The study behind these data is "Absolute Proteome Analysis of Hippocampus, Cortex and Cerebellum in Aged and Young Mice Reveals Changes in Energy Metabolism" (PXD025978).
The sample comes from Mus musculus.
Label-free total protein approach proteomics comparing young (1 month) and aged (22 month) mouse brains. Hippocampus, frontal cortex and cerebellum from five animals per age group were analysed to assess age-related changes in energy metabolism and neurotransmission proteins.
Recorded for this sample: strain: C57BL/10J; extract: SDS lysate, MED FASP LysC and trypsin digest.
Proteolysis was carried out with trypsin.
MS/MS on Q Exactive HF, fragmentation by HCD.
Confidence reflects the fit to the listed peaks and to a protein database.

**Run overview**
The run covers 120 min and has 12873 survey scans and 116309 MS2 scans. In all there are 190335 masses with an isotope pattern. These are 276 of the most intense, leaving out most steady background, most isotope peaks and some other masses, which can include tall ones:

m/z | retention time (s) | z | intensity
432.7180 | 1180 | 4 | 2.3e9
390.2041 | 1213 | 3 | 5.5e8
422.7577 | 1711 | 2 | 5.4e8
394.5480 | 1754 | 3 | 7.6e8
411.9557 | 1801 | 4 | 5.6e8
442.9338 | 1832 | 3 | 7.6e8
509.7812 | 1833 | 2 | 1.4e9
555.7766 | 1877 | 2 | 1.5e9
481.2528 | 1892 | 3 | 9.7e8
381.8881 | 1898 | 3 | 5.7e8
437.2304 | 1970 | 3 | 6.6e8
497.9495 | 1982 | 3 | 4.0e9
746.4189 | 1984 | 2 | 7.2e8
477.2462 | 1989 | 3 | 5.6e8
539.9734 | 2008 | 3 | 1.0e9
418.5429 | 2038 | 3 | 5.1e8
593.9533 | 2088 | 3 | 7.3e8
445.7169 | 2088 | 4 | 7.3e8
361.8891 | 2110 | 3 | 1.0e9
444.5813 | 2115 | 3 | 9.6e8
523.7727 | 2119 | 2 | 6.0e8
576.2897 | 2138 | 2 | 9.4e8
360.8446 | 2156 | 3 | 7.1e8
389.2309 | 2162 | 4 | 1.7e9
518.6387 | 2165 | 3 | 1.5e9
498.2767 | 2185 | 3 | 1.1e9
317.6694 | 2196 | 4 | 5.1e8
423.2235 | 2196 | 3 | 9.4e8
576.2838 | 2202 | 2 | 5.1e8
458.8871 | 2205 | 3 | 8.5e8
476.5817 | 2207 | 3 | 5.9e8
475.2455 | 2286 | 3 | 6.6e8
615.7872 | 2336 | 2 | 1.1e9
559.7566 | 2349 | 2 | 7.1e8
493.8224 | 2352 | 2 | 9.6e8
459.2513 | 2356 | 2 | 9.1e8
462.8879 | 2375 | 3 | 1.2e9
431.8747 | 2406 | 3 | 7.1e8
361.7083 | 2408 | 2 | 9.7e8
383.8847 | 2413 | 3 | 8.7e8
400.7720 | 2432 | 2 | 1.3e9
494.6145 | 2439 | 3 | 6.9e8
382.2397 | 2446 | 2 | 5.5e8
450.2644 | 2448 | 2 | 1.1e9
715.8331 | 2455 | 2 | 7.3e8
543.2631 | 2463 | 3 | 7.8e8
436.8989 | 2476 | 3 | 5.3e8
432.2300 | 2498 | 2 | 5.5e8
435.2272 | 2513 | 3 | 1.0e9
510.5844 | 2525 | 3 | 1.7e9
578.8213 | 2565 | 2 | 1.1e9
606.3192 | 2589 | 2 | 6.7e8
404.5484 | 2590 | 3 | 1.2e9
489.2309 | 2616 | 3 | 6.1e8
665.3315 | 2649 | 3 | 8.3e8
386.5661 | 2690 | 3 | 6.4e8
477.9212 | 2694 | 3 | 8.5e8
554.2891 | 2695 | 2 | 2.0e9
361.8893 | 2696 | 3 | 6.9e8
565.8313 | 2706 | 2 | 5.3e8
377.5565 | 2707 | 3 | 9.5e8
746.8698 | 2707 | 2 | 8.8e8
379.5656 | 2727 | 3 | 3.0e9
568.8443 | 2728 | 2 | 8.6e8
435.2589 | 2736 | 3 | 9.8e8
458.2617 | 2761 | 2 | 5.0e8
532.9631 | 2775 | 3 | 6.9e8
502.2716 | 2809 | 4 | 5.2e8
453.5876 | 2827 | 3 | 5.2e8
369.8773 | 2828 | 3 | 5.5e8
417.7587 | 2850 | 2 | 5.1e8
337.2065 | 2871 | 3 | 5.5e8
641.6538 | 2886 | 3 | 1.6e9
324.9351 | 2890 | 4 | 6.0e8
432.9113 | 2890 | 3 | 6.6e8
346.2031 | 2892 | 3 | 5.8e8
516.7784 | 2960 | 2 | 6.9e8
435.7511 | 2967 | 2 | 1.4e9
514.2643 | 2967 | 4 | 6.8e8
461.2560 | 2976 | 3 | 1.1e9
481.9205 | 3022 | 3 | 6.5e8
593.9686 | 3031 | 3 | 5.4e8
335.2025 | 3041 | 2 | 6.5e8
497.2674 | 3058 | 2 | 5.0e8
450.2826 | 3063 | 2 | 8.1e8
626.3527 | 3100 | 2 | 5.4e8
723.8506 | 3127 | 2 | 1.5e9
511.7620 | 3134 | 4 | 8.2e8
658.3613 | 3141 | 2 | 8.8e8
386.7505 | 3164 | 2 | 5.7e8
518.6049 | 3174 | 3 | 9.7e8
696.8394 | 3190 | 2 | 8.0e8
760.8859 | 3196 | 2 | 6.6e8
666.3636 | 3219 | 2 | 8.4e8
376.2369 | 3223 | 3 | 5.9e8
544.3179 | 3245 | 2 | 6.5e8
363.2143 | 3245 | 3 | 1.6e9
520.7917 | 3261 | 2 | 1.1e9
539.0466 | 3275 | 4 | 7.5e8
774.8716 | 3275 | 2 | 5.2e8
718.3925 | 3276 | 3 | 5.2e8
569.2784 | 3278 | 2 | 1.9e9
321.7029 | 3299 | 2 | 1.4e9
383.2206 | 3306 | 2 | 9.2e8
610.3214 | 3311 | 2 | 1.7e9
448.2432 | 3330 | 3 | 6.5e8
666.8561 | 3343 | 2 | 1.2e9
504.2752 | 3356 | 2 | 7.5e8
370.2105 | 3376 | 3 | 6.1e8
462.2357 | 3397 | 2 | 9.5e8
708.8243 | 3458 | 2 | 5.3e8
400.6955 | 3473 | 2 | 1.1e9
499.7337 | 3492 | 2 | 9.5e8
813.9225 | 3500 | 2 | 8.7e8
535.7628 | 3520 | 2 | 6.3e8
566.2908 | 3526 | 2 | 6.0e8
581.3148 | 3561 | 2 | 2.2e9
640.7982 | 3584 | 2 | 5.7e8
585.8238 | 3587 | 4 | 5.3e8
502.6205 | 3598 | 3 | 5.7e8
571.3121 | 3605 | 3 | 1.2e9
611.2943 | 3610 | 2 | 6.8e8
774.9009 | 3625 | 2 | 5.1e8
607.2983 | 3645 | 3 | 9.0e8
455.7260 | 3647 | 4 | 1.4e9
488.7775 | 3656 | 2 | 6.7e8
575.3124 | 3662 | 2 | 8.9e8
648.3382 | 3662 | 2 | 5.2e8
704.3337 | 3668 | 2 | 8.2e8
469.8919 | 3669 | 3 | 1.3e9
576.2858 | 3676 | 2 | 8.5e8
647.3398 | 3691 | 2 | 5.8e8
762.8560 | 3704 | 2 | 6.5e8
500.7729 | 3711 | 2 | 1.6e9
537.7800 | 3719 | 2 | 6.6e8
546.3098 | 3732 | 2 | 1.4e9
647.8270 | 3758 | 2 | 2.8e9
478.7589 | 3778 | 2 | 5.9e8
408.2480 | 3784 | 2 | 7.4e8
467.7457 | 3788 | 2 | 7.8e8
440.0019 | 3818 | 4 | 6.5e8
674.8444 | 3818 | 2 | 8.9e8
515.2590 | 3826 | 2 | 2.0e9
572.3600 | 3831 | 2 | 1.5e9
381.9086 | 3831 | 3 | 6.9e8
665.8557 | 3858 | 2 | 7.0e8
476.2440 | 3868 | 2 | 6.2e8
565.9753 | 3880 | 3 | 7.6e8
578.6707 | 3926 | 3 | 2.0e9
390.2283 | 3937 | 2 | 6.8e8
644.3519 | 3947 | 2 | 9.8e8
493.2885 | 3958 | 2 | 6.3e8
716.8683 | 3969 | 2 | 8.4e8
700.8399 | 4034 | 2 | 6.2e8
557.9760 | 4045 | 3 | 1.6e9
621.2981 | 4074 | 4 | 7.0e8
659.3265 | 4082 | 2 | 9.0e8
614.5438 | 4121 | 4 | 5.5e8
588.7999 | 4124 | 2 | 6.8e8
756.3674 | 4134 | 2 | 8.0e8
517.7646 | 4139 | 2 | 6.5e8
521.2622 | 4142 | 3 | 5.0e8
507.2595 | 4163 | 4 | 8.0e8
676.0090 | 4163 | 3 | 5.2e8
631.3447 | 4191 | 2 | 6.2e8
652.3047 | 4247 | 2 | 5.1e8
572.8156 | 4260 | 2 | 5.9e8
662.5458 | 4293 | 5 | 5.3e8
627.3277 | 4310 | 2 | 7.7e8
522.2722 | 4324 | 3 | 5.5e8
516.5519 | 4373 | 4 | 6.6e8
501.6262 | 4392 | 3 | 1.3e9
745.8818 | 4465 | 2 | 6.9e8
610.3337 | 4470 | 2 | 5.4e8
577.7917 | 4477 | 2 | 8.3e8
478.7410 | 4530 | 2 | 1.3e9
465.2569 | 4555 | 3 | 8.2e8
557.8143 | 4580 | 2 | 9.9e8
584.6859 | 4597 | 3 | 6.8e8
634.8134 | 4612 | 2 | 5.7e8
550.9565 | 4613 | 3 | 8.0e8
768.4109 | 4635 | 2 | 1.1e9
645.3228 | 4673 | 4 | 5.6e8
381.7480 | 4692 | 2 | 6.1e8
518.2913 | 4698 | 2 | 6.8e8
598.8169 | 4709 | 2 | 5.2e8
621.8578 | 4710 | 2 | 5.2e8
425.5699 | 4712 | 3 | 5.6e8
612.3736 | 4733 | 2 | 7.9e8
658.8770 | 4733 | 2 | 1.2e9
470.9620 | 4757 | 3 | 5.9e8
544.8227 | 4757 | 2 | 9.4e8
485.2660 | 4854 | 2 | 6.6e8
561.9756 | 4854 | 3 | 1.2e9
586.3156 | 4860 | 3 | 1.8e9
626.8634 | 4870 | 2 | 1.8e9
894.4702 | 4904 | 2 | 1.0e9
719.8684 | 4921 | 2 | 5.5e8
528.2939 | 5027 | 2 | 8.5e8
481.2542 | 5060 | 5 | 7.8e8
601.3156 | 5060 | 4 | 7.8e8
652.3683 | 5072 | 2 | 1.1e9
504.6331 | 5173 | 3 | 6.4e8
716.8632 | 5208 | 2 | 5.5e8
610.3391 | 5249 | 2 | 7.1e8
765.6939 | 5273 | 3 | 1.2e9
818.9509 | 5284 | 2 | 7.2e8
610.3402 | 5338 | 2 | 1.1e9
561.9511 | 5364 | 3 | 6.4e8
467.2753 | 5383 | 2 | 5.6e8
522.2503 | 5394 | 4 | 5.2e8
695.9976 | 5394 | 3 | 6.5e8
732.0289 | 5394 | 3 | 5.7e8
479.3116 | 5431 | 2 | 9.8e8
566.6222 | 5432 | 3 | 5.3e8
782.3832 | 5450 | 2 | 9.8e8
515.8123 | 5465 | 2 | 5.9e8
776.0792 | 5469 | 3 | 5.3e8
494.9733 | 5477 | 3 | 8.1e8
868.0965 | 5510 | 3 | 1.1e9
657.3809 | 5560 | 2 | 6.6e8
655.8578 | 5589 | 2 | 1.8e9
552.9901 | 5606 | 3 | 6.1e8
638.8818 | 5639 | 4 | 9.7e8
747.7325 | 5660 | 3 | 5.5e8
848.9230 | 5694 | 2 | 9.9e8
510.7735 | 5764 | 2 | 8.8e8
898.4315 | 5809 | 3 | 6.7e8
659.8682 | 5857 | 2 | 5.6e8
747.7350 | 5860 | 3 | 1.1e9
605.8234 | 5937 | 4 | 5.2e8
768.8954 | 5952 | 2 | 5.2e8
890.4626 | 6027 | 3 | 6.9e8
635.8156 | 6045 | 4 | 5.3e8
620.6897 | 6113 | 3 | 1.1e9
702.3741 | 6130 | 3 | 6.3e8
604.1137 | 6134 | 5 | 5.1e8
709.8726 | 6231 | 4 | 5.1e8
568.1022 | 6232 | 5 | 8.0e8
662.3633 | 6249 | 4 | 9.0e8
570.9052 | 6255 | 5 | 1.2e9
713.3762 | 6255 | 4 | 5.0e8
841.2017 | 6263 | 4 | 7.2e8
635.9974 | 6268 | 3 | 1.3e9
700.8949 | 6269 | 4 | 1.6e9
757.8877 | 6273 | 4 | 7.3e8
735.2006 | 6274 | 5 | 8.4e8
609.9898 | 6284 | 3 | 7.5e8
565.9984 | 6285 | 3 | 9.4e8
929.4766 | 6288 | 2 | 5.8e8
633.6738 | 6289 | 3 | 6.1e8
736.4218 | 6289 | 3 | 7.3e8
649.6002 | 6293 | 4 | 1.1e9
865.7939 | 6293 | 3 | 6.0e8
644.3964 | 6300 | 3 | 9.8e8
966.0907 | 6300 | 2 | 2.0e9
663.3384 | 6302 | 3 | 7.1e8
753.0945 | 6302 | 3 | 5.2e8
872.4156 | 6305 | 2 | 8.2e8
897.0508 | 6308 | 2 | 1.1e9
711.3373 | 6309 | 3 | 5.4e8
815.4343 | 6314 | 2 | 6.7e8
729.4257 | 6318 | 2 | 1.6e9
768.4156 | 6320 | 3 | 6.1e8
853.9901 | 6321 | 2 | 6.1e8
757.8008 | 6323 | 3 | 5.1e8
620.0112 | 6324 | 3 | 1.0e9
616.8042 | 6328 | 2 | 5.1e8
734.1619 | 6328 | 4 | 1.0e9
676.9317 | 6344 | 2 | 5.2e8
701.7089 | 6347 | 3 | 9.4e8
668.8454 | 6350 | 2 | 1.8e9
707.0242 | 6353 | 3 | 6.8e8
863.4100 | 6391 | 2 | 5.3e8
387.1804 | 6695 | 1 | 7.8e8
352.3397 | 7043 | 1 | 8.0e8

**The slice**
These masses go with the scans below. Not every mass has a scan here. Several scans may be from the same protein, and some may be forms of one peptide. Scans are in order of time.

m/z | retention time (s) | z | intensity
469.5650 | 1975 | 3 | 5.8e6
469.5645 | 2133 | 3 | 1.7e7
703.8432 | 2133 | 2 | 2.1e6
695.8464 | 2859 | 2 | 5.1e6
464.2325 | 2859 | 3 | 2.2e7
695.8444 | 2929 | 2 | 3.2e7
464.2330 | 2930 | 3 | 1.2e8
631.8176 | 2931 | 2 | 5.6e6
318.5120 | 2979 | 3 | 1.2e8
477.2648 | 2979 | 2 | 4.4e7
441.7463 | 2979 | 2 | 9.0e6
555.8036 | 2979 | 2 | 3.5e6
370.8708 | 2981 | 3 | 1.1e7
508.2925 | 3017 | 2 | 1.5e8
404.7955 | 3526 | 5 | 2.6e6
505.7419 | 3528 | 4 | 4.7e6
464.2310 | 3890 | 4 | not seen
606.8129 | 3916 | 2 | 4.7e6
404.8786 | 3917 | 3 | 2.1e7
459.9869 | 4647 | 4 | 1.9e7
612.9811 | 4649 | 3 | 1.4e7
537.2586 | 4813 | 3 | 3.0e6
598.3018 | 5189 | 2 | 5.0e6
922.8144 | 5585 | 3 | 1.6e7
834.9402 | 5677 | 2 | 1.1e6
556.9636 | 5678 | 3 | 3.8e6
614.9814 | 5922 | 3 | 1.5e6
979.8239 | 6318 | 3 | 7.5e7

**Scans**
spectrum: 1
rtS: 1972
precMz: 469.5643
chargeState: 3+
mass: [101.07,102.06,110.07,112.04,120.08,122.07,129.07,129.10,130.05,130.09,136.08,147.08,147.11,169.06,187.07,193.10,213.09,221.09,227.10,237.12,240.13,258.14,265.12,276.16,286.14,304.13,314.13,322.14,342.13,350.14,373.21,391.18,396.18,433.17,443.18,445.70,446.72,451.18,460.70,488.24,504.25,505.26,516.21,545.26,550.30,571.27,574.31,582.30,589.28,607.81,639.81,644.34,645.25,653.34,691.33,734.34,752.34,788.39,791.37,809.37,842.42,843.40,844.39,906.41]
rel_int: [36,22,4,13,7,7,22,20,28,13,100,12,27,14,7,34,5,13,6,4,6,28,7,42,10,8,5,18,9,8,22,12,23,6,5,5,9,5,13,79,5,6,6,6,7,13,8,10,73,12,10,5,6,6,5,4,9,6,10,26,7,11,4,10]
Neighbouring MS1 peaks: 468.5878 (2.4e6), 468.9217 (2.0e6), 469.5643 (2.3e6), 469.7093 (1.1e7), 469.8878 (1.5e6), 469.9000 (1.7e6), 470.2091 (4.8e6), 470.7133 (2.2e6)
Sequence: GADGVMRTM(+15.99)VPEK
Confidence in the match: toss-up
Next best: GADGVM(+15.99)RTMVPEK [toss-up]
These differ only in where the modification sits.
Assignments for the first candidate: y1 147.11; y2 276.16; y3 373.21; y8(2+) 504.25; y10(2+) 582.30; y11(2+) 639.81; b2 129.07; y1-H2O 129.10; y1-NH3 130.09; y2-H2O 258.14; y10-CH4SO(2+) 550.30; y11-CH4SO(2+) 607.81; a2 101.07; imm. E 102.06

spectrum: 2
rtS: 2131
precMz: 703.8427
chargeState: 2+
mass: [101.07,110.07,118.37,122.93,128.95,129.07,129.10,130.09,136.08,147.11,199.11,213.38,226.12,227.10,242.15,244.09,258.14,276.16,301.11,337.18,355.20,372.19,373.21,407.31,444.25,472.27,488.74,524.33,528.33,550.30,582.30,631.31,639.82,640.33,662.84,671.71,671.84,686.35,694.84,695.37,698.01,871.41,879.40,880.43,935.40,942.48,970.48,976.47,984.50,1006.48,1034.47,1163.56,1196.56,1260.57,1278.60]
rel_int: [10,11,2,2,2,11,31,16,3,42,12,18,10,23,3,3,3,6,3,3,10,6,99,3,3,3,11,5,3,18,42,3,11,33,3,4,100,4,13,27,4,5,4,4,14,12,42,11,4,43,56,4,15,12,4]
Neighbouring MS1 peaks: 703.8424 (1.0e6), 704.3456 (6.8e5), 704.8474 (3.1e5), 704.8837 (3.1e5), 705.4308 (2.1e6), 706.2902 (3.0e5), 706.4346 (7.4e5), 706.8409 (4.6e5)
Sequence: GADGVM(+15.99)RTMVPEK
Confidence in the match: very likely
Next best: GADGVMRTM(+15.99)VPEK [long shot]
These differ only in where the modification sits.
Assignments for the first candidate: y1 147.11; y2 276.16; y3 373.21; y4 472.27; y10(2+) 582.30; y11(2+) 639.82; b2 129.07; b3 244.09; b4 301.11; b9 935.40; b10 1034.47; b12 1260.57; y1-H2O 129.10; y1-NH3 130.09; y2-H2O 258.14; y3-H2O 355.20; y6-H2O 686.35; y10-CH4SO(2+) 550.30; b9-CH4SO 871.41; b10-CH4SO 970.48; a2 101.07; a10 1006.48; p-CH4SO(2+) 671.84; p-H2O(2+) 694.84; PE-CO internal 199.11; PE internal 227.10

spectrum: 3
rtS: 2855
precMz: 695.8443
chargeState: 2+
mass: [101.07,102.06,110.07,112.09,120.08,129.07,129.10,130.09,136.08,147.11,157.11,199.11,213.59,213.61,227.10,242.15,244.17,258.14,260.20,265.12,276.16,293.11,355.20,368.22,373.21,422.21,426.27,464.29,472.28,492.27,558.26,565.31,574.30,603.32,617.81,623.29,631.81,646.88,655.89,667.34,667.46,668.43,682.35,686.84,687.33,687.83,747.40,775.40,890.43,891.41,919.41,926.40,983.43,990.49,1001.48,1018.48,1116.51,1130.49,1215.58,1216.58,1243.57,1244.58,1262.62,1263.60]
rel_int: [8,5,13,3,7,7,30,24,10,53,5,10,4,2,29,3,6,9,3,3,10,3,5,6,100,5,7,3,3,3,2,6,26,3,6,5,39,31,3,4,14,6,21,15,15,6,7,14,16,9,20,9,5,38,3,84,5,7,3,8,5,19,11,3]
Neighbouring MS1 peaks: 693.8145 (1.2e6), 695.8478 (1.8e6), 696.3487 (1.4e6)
Compared with scan 2, the neutral mass is about 16.00 Da lighter. The peaks in common include scan 2's b2, y1, y2, y3 and y4. Shifted by that mass, divided by the ion's charge: scan 2's b9 to 919.41, b10 to 1018.48, b12 to 1244.58, y10(2+) to 574.30, y11(2+) to 631.81.
Sequence: GADGVMRTMVPEK
Confidence in the match: near certain
Assignments: y1 147.11; y2 276.16; y3 373.21; y4 472.28; y5 603.32; y10(2+) 574.30; y11 1262.62; y11(2+) 631.81; y12(2+) 667.34; b2 129.07; b7 687.33; b9 919.41; b10 1018.48; b11(2+) 558.26; b12 1244.58; y1-H2O 129.10; y1-NH3 130.09; y2-H2O 258.14; y3-H2O 355.20; a2 101.07; a9 891.41; a10 990.49; a12 1216.58; p-H2O(2+) 686.84; PE-CO internal 199.11; PE internal 227.10; imm. E 102.06; imm. R-NH3 112.09

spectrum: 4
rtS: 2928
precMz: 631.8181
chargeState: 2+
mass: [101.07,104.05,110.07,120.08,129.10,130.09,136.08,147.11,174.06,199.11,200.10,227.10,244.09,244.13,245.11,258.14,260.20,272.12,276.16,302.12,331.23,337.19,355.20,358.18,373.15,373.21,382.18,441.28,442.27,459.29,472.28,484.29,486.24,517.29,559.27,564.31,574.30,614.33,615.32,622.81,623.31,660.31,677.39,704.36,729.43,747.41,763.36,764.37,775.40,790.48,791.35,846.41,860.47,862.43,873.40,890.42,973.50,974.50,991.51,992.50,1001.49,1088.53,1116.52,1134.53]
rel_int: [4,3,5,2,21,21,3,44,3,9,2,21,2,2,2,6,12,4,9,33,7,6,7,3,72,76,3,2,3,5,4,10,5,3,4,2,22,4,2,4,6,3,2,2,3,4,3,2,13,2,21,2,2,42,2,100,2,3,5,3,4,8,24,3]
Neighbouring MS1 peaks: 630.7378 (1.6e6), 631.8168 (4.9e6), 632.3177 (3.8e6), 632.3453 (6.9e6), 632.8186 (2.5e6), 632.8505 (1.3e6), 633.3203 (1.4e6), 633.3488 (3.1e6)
Compared with scan 3, the neutral mass is about 128.05 Da lighter. Recurring here: that scan's y1, y2, y3, y4 and y10(2+). Shifted by that mass: that scan's b7 to 559.27 (b5 here), b9 to 791.35 (b7 here), b10 to 890.42 (b8 here), b12 to 1116.52 (b10 here).
Sequence: DGVMRTMVPEK
Confidence in the match: near certain
Assignments: y1 147.11; y2 276.16; y3 373.21; y4 472.28; y6 704.36; y7 860.47; y8 991.51; y10(2+) 574.30; b3 272.12; b5 559.27; b6 660.31; b7 791.35; b8 890.42; b10 1116.52; y1-H2O 129.10; y1-NH3 130.09; y2-H2O 258.14; y3-H2O 355.20; y8-H2O 973.50; b8-NH3 873.40; a3 244.13; a7 763.36; a8 862.43; a10 1088.53; p-H2O(2+) 622.81; PE-CO internal 199.11; PE internal 227.10; imm. M 104.05

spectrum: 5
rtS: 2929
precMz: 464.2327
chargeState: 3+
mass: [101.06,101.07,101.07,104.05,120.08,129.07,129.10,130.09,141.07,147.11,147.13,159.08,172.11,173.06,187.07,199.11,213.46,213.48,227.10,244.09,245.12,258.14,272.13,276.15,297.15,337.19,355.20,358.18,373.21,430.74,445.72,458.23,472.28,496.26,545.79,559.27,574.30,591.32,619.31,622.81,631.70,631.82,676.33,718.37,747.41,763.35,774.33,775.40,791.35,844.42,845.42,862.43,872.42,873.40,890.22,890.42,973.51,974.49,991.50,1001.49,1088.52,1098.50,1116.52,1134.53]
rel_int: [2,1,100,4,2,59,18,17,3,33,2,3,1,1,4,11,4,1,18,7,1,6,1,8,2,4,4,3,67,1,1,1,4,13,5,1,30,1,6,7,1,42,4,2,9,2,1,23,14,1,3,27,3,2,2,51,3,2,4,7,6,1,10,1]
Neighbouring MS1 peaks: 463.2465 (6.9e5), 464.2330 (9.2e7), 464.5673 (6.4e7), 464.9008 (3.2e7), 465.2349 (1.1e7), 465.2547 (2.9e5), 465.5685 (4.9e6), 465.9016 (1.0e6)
The same neutral mass as scan 3, at another charge. The peaks in common include that scan's b2, y1, y2, y3, y4, y10(2+) and y11(2+).
Sequence: GADGVMRTMVPEK
Confidence in the match: near certain
Assignments: y1 147.11; y2 276.15; y3 373.21; y4 472.28; y7(2+) 430.74; y8 991.50; y8(2+) 496.26; y9(2+) 545.79; y10(2+) 574.30; y11(2+) 631.82; b2 129.07; b3 244.09; y1-H2O 129.10; y1-NH3 130.09; y2-H2O 258.14; y3-H2O 355.20; y11-H2O(2+) 622.81; b11-NH3 1098.50; a2 101.07; p-H2O(3+) 458.23; AD-CO internal 159.08; DG internal 173.06; AD internal 187.07; PE-CO internal 199.11; PE internal 227.10; DGV internal 272.13; imm. M 104.05

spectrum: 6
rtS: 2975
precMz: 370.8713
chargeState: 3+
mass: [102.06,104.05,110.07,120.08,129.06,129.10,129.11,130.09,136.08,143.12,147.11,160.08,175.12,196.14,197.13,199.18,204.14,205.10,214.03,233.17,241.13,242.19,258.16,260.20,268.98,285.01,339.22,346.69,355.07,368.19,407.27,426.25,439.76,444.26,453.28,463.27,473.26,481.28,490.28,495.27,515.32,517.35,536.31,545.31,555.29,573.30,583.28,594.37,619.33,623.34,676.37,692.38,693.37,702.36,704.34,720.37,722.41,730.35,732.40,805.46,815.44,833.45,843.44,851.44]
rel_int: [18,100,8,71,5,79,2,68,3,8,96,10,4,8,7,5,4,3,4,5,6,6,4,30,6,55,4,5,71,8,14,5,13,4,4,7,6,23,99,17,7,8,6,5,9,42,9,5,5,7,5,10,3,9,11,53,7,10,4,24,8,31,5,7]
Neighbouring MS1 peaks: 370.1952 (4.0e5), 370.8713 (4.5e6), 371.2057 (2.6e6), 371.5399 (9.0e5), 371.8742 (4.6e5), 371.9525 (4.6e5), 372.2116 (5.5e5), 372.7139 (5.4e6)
Sequence: MTRVSEFLK
Confidence in the match: near certain
Assignments: y1 147.11; y2 260.20; y3 407.27; y3(2+) 204.14; y4 536.31; y5 623.34; y6 722.41; y7(2+) 439.76; y8(2+) 490.28; b6 704.34; y1-H2O 129.10; y1-NH3 130.09; y2-H2O 242.19; y8-H2O(2+) 481.28; a2 205.10; TR internal 258.16; TRVS internal 444.26; imm. E 102.06; imm. M 104.05; imm. F 120.08; imm. R 129.11

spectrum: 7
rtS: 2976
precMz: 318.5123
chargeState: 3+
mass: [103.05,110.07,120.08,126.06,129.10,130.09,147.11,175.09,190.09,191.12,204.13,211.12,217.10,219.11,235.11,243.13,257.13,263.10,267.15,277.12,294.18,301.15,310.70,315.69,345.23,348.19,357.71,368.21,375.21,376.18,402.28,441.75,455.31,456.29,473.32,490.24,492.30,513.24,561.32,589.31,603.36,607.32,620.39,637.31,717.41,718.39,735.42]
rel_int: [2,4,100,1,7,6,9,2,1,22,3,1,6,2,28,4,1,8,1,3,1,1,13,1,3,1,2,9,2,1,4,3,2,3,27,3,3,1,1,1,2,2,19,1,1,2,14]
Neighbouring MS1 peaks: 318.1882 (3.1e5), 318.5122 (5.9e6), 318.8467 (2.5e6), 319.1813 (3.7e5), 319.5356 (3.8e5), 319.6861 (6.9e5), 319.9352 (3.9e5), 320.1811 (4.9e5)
Sequence: AFDFARVK
Confidence in the match: near certain
Assignments: y1 147.11; y3 402.28; y4 473.32; y5 620.39; y5(2+) 310.70; y6 735.42; y6(2+) 368.21; y7(2+) 441.75; b2 219.11; y1-H2O 129.10; y1-NH3 130.09; y4-H2O 455.31; y4-NH3 456.29; y5-NH3 603.36; y6-H2O 717.41; y6-NH3 718.39; a2 191.12; FD-CO internal 235.11; FD internal 263.10; FAR internal 375.21; DFAR internal 490.24; imm. F 120.08

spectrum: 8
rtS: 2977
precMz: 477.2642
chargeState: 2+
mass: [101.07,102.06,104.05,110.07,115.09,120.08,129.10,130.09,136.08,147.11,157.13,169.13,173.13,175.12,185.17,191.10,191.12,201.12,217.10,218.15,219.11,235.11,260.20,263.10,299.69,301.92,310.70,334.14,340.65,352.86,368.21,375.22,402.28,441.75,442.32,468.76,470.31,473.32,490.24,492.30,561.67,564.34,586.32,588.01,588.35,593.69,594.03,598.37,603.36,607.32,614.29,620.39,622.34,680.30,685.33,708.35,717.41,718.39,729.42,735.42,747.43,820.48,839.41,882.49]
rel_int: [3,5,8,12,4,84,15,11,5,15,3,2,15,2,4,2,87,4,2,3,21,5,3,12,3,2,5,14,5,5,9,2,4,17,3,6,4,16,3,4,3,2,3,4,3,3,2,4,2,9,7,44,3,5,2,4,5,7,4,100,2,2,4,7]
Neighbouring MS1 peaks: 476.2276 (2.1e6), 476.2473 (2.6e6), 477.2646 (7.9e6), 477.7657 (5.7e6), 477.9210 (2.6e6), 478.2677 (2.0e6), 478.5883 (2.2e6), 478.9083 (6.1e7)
Same neutral mass as scan 7, in a different charge state and at about the same time. Shared peaks include that scan's y1, y3, y4, y5, y5(2+), y6, y6(2+) and y7(2+).
Sequence: AFDFARVK
Confidence in the match: near certain
Assignments: y1 147.11; y3 402.28; y4 473.32; y5 620.39; y5(2+) 310.70; y6 735.42; y6(2+) 368.21; y7 882.49; y7(2+) 441.75; b2 219.11; b3 334.14; b6 708.35; y1-H2O 129.10; y1-NH3 130.09; y5-NH3 603.36; y6-H2O 717.41; y6-NH3 718.39; a2 191.12; FD-CO internal 235.11; FD internal 263.10; DFAR internal 490.24; imm. F 120.08

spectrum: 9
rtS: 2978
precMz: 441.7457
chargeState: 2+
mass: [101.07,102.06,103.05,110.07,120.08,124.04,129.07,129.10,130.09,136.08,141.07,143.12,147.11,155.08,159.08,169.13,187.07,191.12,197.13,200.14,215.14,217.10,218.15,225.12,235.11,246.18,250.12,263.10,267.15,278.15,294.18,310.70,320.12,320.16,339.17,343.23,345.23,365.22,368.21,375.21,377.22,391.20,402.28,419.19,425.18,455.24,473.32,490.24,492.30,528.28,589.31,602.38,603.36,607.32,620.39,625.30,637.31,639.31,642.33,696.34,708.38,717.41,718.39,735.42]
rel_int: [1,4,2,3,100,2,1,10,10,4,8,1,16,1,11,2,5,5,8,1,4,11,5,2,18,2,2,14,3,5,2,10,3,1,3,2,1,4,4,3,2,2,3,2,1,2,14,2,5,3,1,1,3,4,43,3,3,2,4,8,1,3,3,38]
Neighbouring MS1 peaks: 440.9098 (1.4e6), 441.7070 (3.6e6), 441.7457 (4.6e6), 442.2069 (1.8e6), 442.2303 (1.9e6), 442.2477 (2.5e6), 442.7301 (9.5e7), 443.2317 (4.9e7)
Against scan 8, this peptide measures about 71.04 Da lighter. The two peak together, so the shorter may have broken off the longer in the ion source. Shared peaks include scan 8's y1, y3, y4, y5, y5(2+), y6 and y6(2+). Shifted by that mass: that scan's b3 to 263.10 (b2 here), b6 to 637.31 (b5 here).
Sequence: FDFARVK
Confidence in the match: near certain
Assignments: y1 147.11; y2 246.18; y3 402.28; y4 473.32; y5 620.39; y5(2+) 310.70; y6 735.42; y6(2+) 368.21; b2 263.10; b5 637.31; y1-H2O 129.10; y1-NH3 130.09; y5-NH3 603.36; y6-H2O 717.41; y6-NH3 718.39; a2 235.11; FAR internal 375.21; DFAR internal 490.24; imm. F 120.08

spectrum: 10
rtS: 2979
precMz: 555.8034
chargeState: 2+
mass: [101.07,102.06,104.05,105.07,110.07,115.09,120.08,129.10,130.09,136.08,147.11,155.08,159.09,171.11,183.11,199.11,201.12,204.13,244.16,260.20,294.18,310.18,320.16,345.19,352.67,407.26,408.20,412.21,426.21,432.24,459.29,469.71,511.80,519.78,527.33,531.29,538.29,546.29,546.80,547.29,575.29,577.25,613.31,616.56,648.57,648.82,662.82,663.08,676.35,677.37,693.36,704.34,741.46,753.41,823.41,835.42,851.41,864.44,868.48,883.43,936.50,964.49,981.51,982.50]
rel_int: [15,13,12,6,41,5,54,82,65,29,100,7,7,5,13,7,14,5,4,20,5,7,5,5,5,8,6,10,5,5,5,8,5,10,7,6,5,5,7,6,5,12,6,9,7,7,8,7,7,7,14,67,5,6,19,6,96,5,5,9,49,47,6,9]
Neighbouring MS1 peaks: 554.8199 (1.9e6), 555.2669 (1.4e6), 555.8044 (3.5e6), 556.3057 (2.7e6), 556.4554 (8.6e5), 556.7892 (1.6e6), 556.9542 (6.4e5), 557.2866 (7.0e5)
Same neutral mass as scan 6, at another charge and at about the same time. The peaks in common include that scan's b6, y1, y2 and y3.
Sequence: MTRVSEFLK
Confidence in the match: very likely
Assignments: y1 147.11; y2 260.20; y3 407.26; b5 575.29; b6 704.34; b6(2+) 352.67; b7 851.41; b7(2+) 426.21; b8 964.49; y1-H2O 129.10; y1-NH3 130.09; a7 823.41; a8 936.50; p-NH3(2+) 547.29; imm. E 102.06; imm. M 104.05; imm. F 120.08

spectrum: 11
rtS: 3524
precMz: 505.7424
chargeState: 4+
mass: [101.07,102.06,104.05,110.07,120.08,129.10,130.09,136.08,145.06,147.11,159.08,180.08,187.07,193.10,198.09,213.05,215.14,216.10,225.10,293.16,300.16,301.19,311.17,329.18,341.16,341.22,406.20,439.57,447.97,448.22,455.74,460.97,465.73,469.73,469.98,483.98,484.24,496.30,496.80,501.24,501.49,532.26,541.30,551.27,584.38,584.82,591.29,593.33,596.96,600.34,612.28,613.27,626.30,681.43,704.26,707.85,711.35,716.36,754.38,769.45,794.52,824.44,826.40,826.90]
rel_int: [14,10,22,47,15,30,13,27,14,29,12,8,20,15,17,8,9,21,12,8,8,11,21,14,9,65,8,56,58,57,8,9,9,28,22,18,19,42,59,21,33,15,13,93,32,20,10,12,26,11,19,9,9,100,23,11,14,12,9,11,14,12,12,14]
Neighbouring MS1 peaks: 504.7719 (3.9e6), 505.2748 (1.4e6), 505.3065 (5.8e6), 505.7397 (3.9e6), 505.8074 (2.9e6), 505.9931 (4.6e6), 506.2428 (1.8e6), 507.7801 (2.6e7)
Sequence: SGSHGYDMSTFIRRYSR
Confidence in the match: very likely
Assignments: y9(2+) 593.33; y10(3+) 439.57; y11(2+) 716.36; y12(3+) 532.26; y13(3+) 551.27; y14(3+) 596.96; y14(4+) 447.97; y15(4+) 469.73; y16(4+) 483.98; b2 145.06; b7 704.26; y8-NH3(2+) 541.30; y9-NH3(2+) 584.82; y11-NH3(2+) 707.85; p-H2O(4+) 501.24; imm. M 104.05; imm. H 110.07; imm. F 120.08; imm. Y 136.08; y14(4+)+i 448.22; y15(4+)+i 469.98; y16(4+)+i 484.24; p-H2O(4+)+i 501.49
Another precursor seems to contribute: QSLPPGLAVK (2+, m/z 505.31): y1 147.11; b2 216.10; b3 329.18; y6 584.38; y7 681.43; y8 794.52

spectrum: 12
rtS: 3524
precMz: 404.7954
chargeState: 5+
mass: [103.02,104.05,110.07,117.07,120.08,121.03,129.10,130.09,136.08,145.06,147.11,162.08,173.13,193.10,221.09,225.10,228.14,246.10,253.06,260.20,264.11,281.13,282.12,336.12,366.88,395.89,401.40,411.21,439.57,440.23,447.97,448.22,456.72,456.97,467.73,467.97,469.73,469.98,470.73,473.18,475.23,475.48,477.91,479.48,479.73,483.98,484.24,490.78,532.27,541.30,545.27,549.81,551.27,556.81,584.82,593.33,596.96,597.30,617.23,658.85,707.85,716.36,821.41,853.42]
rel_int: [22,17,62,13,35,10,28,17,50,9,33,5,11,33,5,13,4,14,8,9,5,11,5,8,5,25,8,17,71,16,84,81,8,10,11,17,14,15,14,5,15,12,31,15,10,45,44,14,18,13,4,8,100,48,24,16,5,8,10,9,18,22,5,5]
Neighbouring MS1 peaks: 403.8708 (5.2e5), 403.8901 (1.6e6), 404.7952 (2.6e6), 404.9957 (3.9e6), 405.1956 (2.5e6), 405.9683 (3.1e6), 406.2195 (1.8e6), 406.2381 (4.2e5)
The same neutral mass as scan 11, in a different charge state and at about the same time. Shared peaks include scan 11's b2, y9(2+), y10(3+), y11(2+), y12(3+), y13(3+) and y14(3+).
Sequence: SGSHGYDMSTFIRRYSR
Confidence in the match: near certain
Assignments: y8(2+) 549.81; y8(3+) 366.88; y9(2+) 593.33; y9(3+) 395.89; y10(2+) 658.85; y10(3+) 439.57; y11(2+) 716.36; y11(3+) 477.91; y12(3+) 532.27; y13(3+) 551.27; y14(3+) 596.96; b2 145.06; y7-NH3(2+) 490.78; y8-NH3(2+) 541.30; y9-NH3(2+) 584.82; y11-NH3(2+) 707.85; a2 117.07; p-NH3(5+) 401.40; GY-CO internal 193.10; GY internal 221.09; SH internal 225.10; GSH-H2O internal 264.11; GSH internal 282.12; GYD internal 336.12; HGYD internal 473.18; imm. M 104.05; imm. H 110.07; imm. F 120.08; imm. Y 136.08; y14(3+)+i 597.30

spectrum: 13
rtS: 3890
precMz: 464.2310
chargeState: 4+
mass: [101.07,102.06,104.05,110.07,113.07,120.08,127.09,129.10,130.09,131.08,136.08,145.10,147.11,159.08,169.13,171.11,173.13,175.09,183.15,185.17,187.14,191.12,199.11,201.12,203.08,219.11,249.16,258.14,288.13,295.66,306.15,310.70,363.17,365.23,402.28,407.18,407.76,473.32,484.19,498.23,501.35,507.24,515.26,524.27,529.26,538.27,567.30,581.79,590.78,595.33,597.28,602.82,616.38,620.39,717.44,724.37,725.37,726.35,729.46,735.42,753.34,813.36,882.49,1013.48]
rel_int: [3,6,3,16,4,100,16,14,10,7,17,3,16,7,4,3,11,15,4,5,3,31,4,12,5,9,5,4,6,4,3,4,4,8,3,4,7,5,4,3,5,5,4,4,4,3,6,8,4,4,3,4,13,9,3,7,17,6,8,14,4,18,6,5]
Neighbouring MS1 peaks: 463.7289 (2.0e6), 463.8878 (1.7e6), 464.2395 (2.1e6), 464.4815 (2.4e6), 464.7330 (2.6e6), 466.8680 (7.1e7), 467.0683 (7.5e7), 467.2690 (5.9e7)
Against scan 7, the neutral mass is about 900.38 Da heavier. Shared peaks include scan 7's b2, y1, y3, y4, y5, y5(2+) and y6.
Sequence: AFSYRQ(+0.98)M(+15.99)AFDFARVK
Confidence in the match: very likely
Next best: AFSYRQM(+15.99)AFDFARVK via the M+1 peak [long shot]
Deamidation and a 13C precursor both add about 1 Da.
Assignments for the first candidate: y1 147.11; y3 402.28; y4 473.32; y5 620.39; y5(2+) 310.70; y6 735.42; y7 882.49; b2 219.11; b3 306.15; y1-H2O 129.10; y1-NH3 130.09; b3-H2O 288.13; a2 191.12; imm. M 104.05; imm. F 120.08; imm. Y 136.08

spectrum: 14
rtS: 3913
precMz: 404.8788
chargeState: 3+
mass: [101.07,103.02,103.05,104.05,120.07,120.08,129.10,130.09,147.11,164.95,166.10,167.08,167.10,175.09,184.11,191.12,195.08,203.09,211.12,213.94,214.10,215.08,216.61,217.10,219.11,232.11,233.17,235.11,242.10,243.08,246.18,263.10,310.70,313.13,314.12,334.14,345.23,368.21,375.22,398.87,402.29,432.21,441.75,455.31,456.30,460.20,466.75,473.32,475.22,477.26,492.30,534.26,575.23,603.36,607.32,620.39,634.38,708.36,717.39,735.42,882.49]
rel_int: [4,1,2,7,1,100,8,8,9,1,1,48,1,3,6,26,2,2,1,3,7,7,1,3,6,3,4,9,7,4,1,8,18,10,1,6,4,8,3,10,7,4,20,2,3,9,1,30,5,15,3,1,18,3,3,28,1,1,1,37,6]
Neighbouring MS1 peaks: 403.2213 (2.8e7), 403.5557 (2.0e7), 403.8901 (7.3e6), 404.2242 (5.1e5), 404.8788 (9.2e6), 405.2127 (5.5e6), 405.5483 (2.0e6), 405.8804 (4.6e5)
Compared with scan 7, the neutral mass is about 259.10 Da heavier. The peaks in common include that scan's y1, y3, y4, y5, y5(2+), y6, y6(2+) and y7(2+).
Sequence: QMAFDFARVK
Confidence in the match: near certain
Assignments: y1 147.11; y2 246.18; y3 402.29; y4 473.32; y5 620.39; y5(2+) 310.70; y6 735.42; y6(2+) 368.21; y7 882.49; y7(2+) 441.75; y8(2+) 477.26; y1-H2O 129.10; y1-NH3 130.09; y4-H2O 455.31; y4-NH3 456.30; y5-NH3 603.36; b2-H2O 242.10; b2-NH3 243.08; b3-H2O 313.13; b3-NH3 314.12; b4-H2O 460.20; b5-H2O 575.23; b8-H2O(2+) 475.22; a1 101.07; a2 232.11; p-H2O(3+) 398.87; MA-CO internal 175.09; AF-CO internal 191.12; MA internal 203.09; AF internal 219.11; FD-CO internal 235.11; FD internal 263.10; AFD internal 334.14; FAR internal 375.22; imm. M 104.05; imm. F 120.08

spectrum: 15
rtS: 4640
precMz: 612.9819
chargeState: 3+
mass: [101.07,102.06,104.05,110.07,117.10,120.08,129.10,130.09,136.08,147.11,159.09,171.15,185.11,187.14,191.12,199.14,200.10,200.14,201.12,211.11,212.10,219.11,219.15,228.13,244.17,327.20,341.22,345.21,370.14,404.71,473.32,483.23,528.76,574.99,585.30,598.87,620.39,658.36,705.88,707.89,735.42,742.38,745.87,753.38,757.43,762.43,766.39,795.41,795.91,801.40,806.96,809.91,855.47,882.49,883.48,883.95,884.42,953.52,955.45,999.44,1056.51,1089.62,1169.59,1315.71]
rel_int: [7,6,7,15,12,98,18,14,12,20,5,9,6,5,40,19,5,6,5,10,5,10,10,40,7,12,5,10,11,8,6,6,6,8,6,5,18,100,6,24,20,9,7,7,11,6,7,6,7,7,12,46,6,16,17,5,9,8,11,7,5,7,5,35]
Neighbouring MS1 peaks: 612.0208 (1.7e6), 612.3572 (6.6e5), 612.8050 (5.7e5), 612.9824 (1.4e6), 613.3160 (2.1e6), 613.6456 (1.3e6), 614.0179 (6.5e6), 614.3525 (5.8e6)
Compared with scan 14, the neutral mass is about 624.31 Da heavier. The peaks in common include scan 14's y1, y4, y5, y6 and y7.
Sequence: AFSYRQMAFDFARVK
Confidence in the match: near certain
Assignments: y1 147.11; y4 473.32; y5 620.39; y6 735.42; y7 882.49; y8 953.52; y12(2+) 766.39; y13(2+) 809.91; b2 219.11; b6 753.38; b8 955.45; y1-H2O 129.10; y1-NH3 130.09; y13-NH3(2+) 801.40; a2 191.12; imm. Q 101.07; imm. M 104.05; imm. F 120.08; imm. Y 136.08

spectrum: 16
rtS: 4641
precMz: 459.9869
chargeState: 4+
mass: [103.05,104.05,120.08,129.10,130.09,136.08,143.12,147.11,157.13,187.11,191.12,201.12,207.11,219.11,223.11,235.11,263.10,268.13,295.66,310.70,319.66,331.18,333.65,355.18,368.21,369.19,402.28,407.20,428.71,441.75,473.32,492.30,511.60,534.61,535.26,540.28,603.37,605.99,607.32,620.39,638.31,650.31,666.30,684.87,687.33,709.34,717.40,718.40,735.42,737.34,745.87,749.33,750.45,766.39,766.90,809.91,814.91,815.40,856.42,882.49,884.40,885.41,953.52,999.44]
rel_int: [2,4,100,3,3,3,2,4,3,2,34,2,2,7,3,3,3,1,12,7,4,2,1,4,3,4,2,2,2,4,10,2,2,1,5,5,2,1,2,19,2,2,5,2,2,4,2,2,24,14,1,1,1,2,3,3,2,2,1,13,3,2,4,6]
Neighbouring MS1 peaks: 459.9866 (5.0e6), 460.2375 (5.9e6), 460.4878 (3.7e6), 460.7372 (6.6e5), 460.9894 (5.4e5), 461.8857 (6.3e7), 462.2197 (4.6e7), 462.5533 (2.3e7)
Same neutral mass as scan 15, in a different charge state and at about the same time. The peaks in common include scan 15's y1, y4, y5, y6, y7, y8, y12(2+) and y13(2+).
Sequence: AFSYRQMAFDFARVK
Confidence in the match: near certain
Assignments: y1 147.11; y3 402.28; y4 473.32; y5 620.39; y5(2+) 310.70; y6 735.42; y6(2+) 368.21; y7 882.49; y7(2+) 441.75; y8 953.52; y11(2+) 684.87; y12(2+) 766.39; y13(2+) 809.91; y13(3+) 540.28; b2 219.11; y1-H2O 129.10; y1-NH3 130.09; y5-NH3 603.37; y6-H2O 717.40; a2 191.12; FS-CO internal 207.11; FS internal 235.11; FD internal 263.10; SYR internal 407.20; SYRQ internal 535.26; imm. M 104.05; imm. F 120.08; imm. Y 136.08; y12(2+)+i 766.90

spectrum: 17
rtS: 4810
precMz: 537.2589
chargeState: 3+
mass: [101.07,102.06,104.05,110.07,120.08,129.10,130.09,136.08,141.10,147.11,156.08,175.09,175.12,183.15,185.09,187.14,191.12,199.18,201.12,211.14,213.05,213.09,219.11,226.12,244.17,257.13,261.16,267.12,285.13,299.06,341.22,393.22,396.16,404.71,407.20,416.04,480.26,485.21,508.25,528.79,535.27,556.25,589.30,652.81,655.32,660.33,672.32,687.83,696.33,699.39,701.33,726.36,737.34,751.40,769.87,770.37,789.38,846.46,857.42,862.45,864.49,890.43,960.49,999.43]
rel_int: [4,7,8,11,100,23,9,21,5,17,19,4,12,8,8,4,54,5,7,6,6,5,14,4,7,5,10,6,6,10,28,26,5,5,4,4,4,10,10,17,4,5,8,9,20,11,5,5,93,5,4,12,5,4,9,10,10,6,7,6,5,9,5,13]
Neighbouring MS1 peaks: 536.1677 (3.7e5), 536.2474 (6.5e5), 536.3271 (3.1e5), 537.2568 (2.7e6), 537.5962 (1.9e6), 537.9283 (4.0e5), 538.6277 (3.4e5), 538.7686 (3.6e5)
Compared with scan 16, this peptide measures about 227.16 Da lighter. Recurring here: that scan's b2. Moved by the same mass: scan 16's y3 to 175.12 (y1 here), y5 to 393.22 (y3 here), y6 to 508.25 (y4 here), y7 to 655.32 (y5 here), y8 to 726.36 (y6 here).
Sequence: AFSYRQMAFDFAR
Confidence in the match: near certain
Assignments: y1 175.12; y3 393.22; y4 508.25; y5 655.32; y6 726.36; y10(2+) 652.81; y11(2+) 696.33; y12(2+) 769.87; b2 219.11; a2 191.12; SYR internal 407.20; SYRQ internal 535.27; imm. Q 101.07; imm. M 104.05; imm. F 120.08; imm. Y 136.08; y12(2+)+i 770.37

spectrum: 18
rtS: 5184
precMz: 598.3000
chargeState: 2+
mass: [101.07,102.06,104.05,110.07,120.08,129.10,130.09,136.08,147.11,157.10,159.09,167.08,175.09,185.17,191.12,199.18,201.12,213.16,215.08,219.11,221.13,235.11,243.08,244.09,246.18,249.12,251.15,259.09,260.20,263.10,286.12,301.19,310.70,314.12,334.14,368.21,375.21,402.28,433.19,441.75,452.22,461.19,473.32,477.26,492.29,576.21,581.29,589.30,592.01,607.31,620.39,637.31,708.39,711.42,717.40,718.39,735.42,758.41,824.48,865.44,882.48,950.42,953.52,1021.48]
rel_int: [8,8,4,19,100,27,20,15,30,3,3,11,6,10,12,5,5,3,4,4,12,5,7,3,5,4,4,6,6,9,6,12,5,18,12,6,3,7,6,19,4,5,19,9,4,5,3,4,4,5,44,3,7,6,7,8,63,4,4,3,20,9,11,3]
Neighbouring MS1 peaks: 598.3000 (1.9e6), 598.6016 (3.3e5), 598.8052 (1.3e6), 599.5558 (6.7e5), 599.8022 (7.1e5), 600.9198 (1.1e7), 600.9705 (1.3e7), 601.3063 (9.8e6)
Compared with scan 14, the neutral mass is about 17.03 Da lighter. Recurring here: scan 14's y4, y5, y5(2+), y6, y6(2+), y7, y7(2+) and y8(2+).
Sequence: (-17.03)-QMAFDFARVK
Confidence in the match: near certain
Assignments: y1 147.11; y2 246.18; y3 402.28; y4 473.32; y5 620.39; y5(2+) 310.70; y6 735.42; y6(2+) 368.21; y7 882.48; y7(2+) 441.75; y8 953.52; y8(2+) 477.26; b2 243.08; b3 314.12; b4 461.19; b5 576.21; b8 950.42; y1-H2O 129.10; y1-NH3 130.09; y6-H2O 717.40; y6-NH3 718.39; a2 215.08; a3 286.12; p-H2O(2+) 589.30; AF-CO internal 191.12; AF internal 219.11; FD-CO internal 235.11; FD internal 263.10; AFD internal 334.14; FAR internal 375.21; imm. Q 101.07; imm. M 104.05; imm. F 120.08

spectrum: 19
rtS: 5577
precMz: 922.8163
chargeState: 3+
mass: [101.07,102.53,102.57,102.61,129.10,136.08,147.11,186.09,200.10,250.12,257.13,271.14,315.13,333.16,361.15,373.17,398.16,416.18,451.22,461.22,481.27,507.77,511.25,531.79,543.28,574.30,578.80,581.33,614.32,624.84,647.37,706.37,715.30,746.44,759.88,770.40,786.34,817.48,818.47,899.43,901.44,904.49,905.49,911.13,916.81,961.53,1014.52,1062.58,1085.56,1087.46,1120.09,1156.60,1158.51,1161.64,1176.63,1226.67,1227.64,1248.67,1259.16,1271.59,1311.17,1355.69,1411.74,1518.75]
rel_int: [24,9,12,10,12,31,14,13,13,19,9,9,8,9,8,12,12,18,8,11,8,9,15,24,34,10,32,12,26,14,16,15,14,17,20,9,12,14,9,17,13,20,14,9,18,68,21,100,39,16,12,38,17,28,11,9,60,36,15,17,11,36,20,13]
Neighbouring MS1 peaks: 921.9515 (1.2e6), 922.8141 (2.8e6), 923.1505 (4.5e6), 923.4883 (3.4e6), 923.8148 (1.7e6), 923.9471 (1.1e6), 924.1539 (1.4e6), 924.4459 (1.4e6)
Sequence: (+42.01)-SGQTLTDRIAAAQYSVTGSAVARAVCK
Confidence in the match: near certain
Assignments: y1 147.11; y2 250.12; y6 647.37; y7 746.44; y8 817.48; y9 904.49; y10 961.53; y10(2+) 481.27; y11 1062.58; y11(2+) 531.79; y12 1161.64; y12(2+) 581.33; y13 1248.67; y13(2+) 624.84; y14 1411.74; y14(2+) 706.37; y15(2+) 770.40; y24(2+) 1226.67; b3 315.13; b4 416.18; b8 901.44; b8(2+) 451.22; b9 1014.52; b9(2+) 507.77; b10 1085.56; b10(2+) 543.28; b11 1156.60; b11(2+) 578.80; b12 1227.64; b12(2+) 614.32; b13 1355.69; b14 1518.75; b14(2+) 759.88; b25(2+) 1259.16; y1-H2O 129.10; b4-H2O 398.16; b5-H2O 511.25; p-H2O(3+) 916.81; GQ internal 186.09; AQ internal 200.10; AAQ internal 271.14; imm. Q 101.07; imm. Y 136.08

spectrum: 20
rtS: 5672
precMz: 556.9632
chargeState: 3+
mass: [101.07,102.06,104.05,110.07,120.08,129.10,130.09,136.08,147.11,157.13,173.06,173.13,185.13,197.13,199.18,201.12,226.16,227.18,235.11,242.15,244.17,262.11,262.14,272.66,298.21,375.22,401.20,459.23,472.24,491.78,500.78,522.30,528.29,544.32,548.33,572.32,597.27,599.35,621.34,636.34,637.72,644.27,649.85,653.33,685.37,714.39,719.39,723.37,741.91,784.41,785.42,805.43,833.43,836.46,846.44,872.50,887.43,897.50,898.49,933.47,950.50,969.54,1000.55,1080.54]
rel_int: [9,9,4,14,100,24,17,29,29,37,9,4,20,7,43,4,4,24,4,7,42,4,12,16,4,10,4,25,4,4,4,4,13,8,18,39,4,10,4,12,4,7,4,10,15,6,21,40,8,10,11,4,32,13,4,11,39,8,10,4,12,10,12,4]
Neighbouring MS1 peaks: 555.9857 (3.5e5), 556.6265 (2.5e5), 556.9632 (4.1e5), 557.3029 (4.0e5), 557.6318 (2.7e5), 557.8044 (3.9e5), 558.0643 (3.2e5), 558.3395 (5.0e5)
Sequence: SRNTLFNLSNFLDK
Confidence in the match: near certain
Assignments: y1 147.11; y2 262.14; y3 375.22; y4 522.30; y5 636.34; y6 723.37; y7 836.46; y8 950.50; b4 459.23; b5 572.32; b6 719.39; b7 833.43; y1-H2O 129.10; y1-NH3 130.09; y8-NH3 933.47; y9-NH3 1080.54; a5 544.32; a7 805.43; imm. F 120.08

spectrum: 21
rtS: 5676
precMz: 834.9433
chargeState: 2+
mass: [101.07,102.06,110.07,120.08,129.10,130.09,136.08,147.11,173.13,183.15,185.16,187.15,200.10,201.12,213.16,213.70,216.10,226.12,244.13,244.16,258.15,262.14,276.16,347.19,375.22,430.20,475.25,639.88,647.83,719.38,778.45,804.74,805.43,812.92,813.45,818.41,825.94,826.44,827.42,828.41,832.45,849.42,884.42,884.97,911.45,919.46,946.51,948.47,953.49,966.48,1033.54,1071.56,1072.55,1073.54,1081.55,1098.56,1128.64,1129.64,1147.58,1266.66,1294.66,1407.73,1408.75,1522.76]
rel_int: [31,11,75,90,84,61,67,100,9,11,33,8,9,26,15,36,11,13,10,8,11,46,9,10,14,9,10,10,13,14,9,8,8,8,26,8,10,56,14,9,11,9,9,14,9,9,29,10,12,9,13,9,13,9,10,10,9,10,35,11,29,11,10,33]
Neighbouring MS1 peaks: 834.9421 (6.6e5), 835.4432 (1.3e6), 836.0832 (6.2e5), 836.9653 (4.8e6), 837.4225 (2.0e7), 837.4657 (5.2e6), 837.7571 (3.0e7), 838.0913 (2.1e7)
Same neutral mass as scan 20, at another charge and at about the same time. Recurring here: scan 20's b6, y1, y2 and y3.
Sequence: SRNTLFNLSNFLDK
Confidence in the match: near certain
Assignments: y1 147.11; y2 262.14; y3 375.22; b6 719.38; b8 946.51; b9 1033.54; b10 1147.58; b11 1294.66; b11(2+) 647.83; b12 1407.73; b13 1522.76; y1-H2O 129.10; y1-NH3 130.09; y2-H2O 244.13; a11 1266.66; p-H2O(2+) 825.94; imm. F 120.08

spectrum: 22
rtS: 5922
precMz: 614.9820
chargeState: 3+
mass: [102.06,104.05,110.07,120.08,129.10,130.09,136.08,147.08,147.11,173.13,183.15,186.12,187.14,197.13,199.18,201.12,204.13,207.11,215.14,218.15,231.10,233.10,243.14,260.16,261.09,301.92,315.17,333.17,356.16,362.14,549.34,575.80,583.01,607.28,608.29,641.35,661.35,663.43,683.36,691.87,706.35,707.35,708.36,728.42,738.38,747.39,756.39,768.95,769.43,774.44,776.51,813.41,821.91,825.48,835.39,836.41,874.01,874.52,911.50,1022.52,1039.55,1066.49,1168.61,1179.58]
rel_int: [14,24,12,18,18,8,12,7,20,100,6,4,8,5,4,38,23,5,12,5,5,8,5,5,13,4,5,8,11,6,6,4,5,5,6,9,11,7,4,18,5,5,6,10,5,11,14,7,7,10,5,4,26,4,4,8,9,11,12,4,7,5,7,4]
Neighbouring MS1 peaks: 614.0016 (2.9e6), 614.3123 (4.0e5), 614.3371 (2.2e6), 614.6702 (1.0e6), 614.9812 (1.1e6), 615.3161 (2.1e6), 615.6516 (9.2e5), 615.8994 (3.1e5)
Sequence: SLMETLEQHLNTLEGK
Confidence in the match: near certain
Assignments: y1 147.11; y2 204.13; y3 333.17; y6 661.35; y7 774.44; y8 911.50; y9 1039.55; y10 1168.61; y11(2+) 641.35; y12(2+) 691.87; y13(2+) 756.39; y14(2+) 821.91; b2 201.12; y1-H2O 129.10; y1-NH3 130.09; y2-H2O 186.12; y3-H2O 315.17; y9-NH3 1022.52; y10-H2O(2+) 575.80; y12-NH3(2+) 683.36; y13-H2O(2+) 747.39; a2 173.13; TL-CO internal 187.14; TL-H2O internal 197.13; TL internal 215.14; ET internal 231.10; ME-CO internal 233.10; LE internal 243.14; ME internal 261.09; MET internal 362.14; imm. E 102.06; imm. M 104.05; imm. H 110.07

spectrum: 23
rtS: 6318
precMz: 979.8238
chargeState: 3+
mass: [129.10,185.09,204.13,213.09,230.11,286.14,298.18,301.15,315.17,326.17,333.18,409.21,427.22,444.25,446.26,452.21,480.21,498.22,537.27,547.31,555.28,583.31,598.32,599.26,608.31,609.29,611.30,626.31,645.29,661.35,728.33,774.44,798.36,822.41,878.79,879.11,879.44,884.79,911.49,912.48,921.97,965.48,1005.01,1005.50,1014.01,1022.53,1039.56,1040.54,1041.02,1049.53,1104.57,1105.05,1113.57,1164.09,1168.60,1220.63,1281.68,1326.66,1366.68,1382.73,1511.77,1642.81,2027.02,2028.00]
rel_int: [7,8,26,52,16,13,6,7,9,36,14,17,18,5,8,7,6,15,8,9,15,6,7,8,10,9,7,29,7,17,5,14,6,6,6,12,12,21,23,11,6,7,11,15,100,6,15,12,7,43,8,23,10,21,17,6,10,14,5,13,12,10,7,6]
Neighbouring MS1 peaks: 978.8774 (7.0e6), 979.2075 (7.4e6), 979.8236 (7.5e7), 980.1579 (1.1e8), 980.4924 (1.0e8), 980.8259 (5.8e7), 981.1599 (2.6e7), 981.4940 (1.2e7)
Relative to scan 22, this peptide measures about 1094.53 Da heavier. The peaks in common include that scan's y2, y3, y6, y7, y8, y9 and y10.
Sequence: GDIPDLTQAPSSLMETLEQHLNTLEGK
Confidence in the match: near certain
Assignments: y2 204.13; y3 333.18; y4 446.26; y5 547.31; y6 661.35; y7 774.44; y8 911.49; y9 1039.56; y10 1168.60; y11 1281.68; y12 1382.73; y13 1511.77; y14 1642.81; y16(2+) 921.97; y17(2+) 965.48; y18 2027.02; y18(2+) 1014.01; y19(2+) 1049.53; y20(2+) 1113.57; y21(2+) 1164.09; y22(2+) 1220.63; y24(2+) 1326.66; b3 286.14; b5 498.22; b6 611.30; y1-H2O 129.10; y3-H2O 315.17; y9-NH3 1022.53; y18-H2O(2+) 1005.01; y18-NH3(2+) 1005.50; y19-NH3(2+) 1041.02; y20-NH3(2+) 1105.05; b5-H2O 480.21; b8-H2O 822.41; a6 583.31; PS internal 185.09; PD internal 213.09; TQ internal 230.11; TQA internal 301.15; DIP internal 326.17; PDLT internal 427.22; PDLTQ internal 555.28; PDLTQA internal 626.31; PSSLME internal 645.29

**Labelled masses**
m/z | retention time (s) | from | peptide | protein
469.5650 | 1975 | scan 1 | GADGVMRTM(+15.99)VPEK (site uncertain) | Snap91
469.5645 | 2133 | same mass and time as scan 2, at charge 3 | GADGVM(+15.99)RTMVPEK (site uncertain) | Snap91
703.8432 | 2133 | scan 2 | GADGVM(+15.99)RTMVPEK (site uncertain) | Snap91
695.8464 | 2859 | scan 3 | GADGVMRTMVPEK | Snap91
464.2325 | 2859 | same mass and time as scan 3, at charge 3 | GADGVMRTMVPEK | Snap91
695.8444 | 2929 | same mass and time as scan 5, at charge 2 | GADGVMRTMVPEK | Snap91
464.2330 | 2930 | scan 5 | GADGVMRTMVPEK | Snap91
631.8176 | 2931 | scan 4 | DGVMRTMVPEK | Snap91
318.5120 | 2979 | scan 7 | AFDFARVK | Snap91
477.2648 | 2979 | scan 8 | AFDFARVK | Snap91
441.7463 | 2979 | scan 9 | FDFARVK | Snap91
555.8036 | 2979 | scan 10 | MTRVSEFLK | Snap91
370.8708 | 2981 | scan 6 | MTRVSEFLK | Snap91
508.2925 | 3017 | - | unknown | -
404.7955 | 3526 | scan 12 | SGSHGYDMSTFIRRYSR | Snap91
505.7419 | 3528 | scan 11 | SGSHGYDMSTFIRRYSR | Snap91
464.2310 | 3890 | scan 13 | AFSYRQ(+0.98)M(+15.99)AFDFARVK | Snap91
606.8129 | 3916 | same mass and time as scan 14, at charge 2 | QMAFDFARVK | Snap91
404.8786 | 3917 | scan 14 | QMAFDFARVK | Snap91
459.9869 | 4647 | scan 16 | AFSYRQMAFDFARVK | Snap91
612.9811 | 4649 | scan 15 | AFSYRQMAFDFARVK | Snap91
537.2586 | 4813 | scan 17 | AFSYRQMAFDFAR | Snap91
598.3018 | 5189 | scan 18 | (-17.03)-QMAFDFARVK | Snap91
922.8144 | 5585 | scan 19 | (+42.01)-SGQTLTDRIAAAQYSVTGSAVARAVCK | Snap91
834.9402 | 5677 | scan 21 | SRNTLFNLSNFLDK | Snap91 (or a close relative)
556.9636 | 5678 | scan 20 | SRNTLFNLSNFLDK | Snap91 (or a close relative)
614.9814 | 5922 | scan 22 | SLMETLEQHLNTLEGK | Snap91
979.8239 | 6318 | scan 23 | GDIPDLTQAPSSLMETLEQHLNTLEGK | Snap91

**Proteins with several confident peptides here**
- Scans 1, 2, 3, 4, 5, 6, 7, 8, 9, 10, 11, 12, 13, 14, 15, 16, 17, 18, 19, 20, 21, 22 and 23: 13 peptides of Clathrin coat assembly protein AP180 (Snap91, Q61548). These scans cover residues 2-28, 99-129, 135-149, 151-163, 244-252 and 262-288 of its 901 residues. 1 of the peptides could also come from a close relative.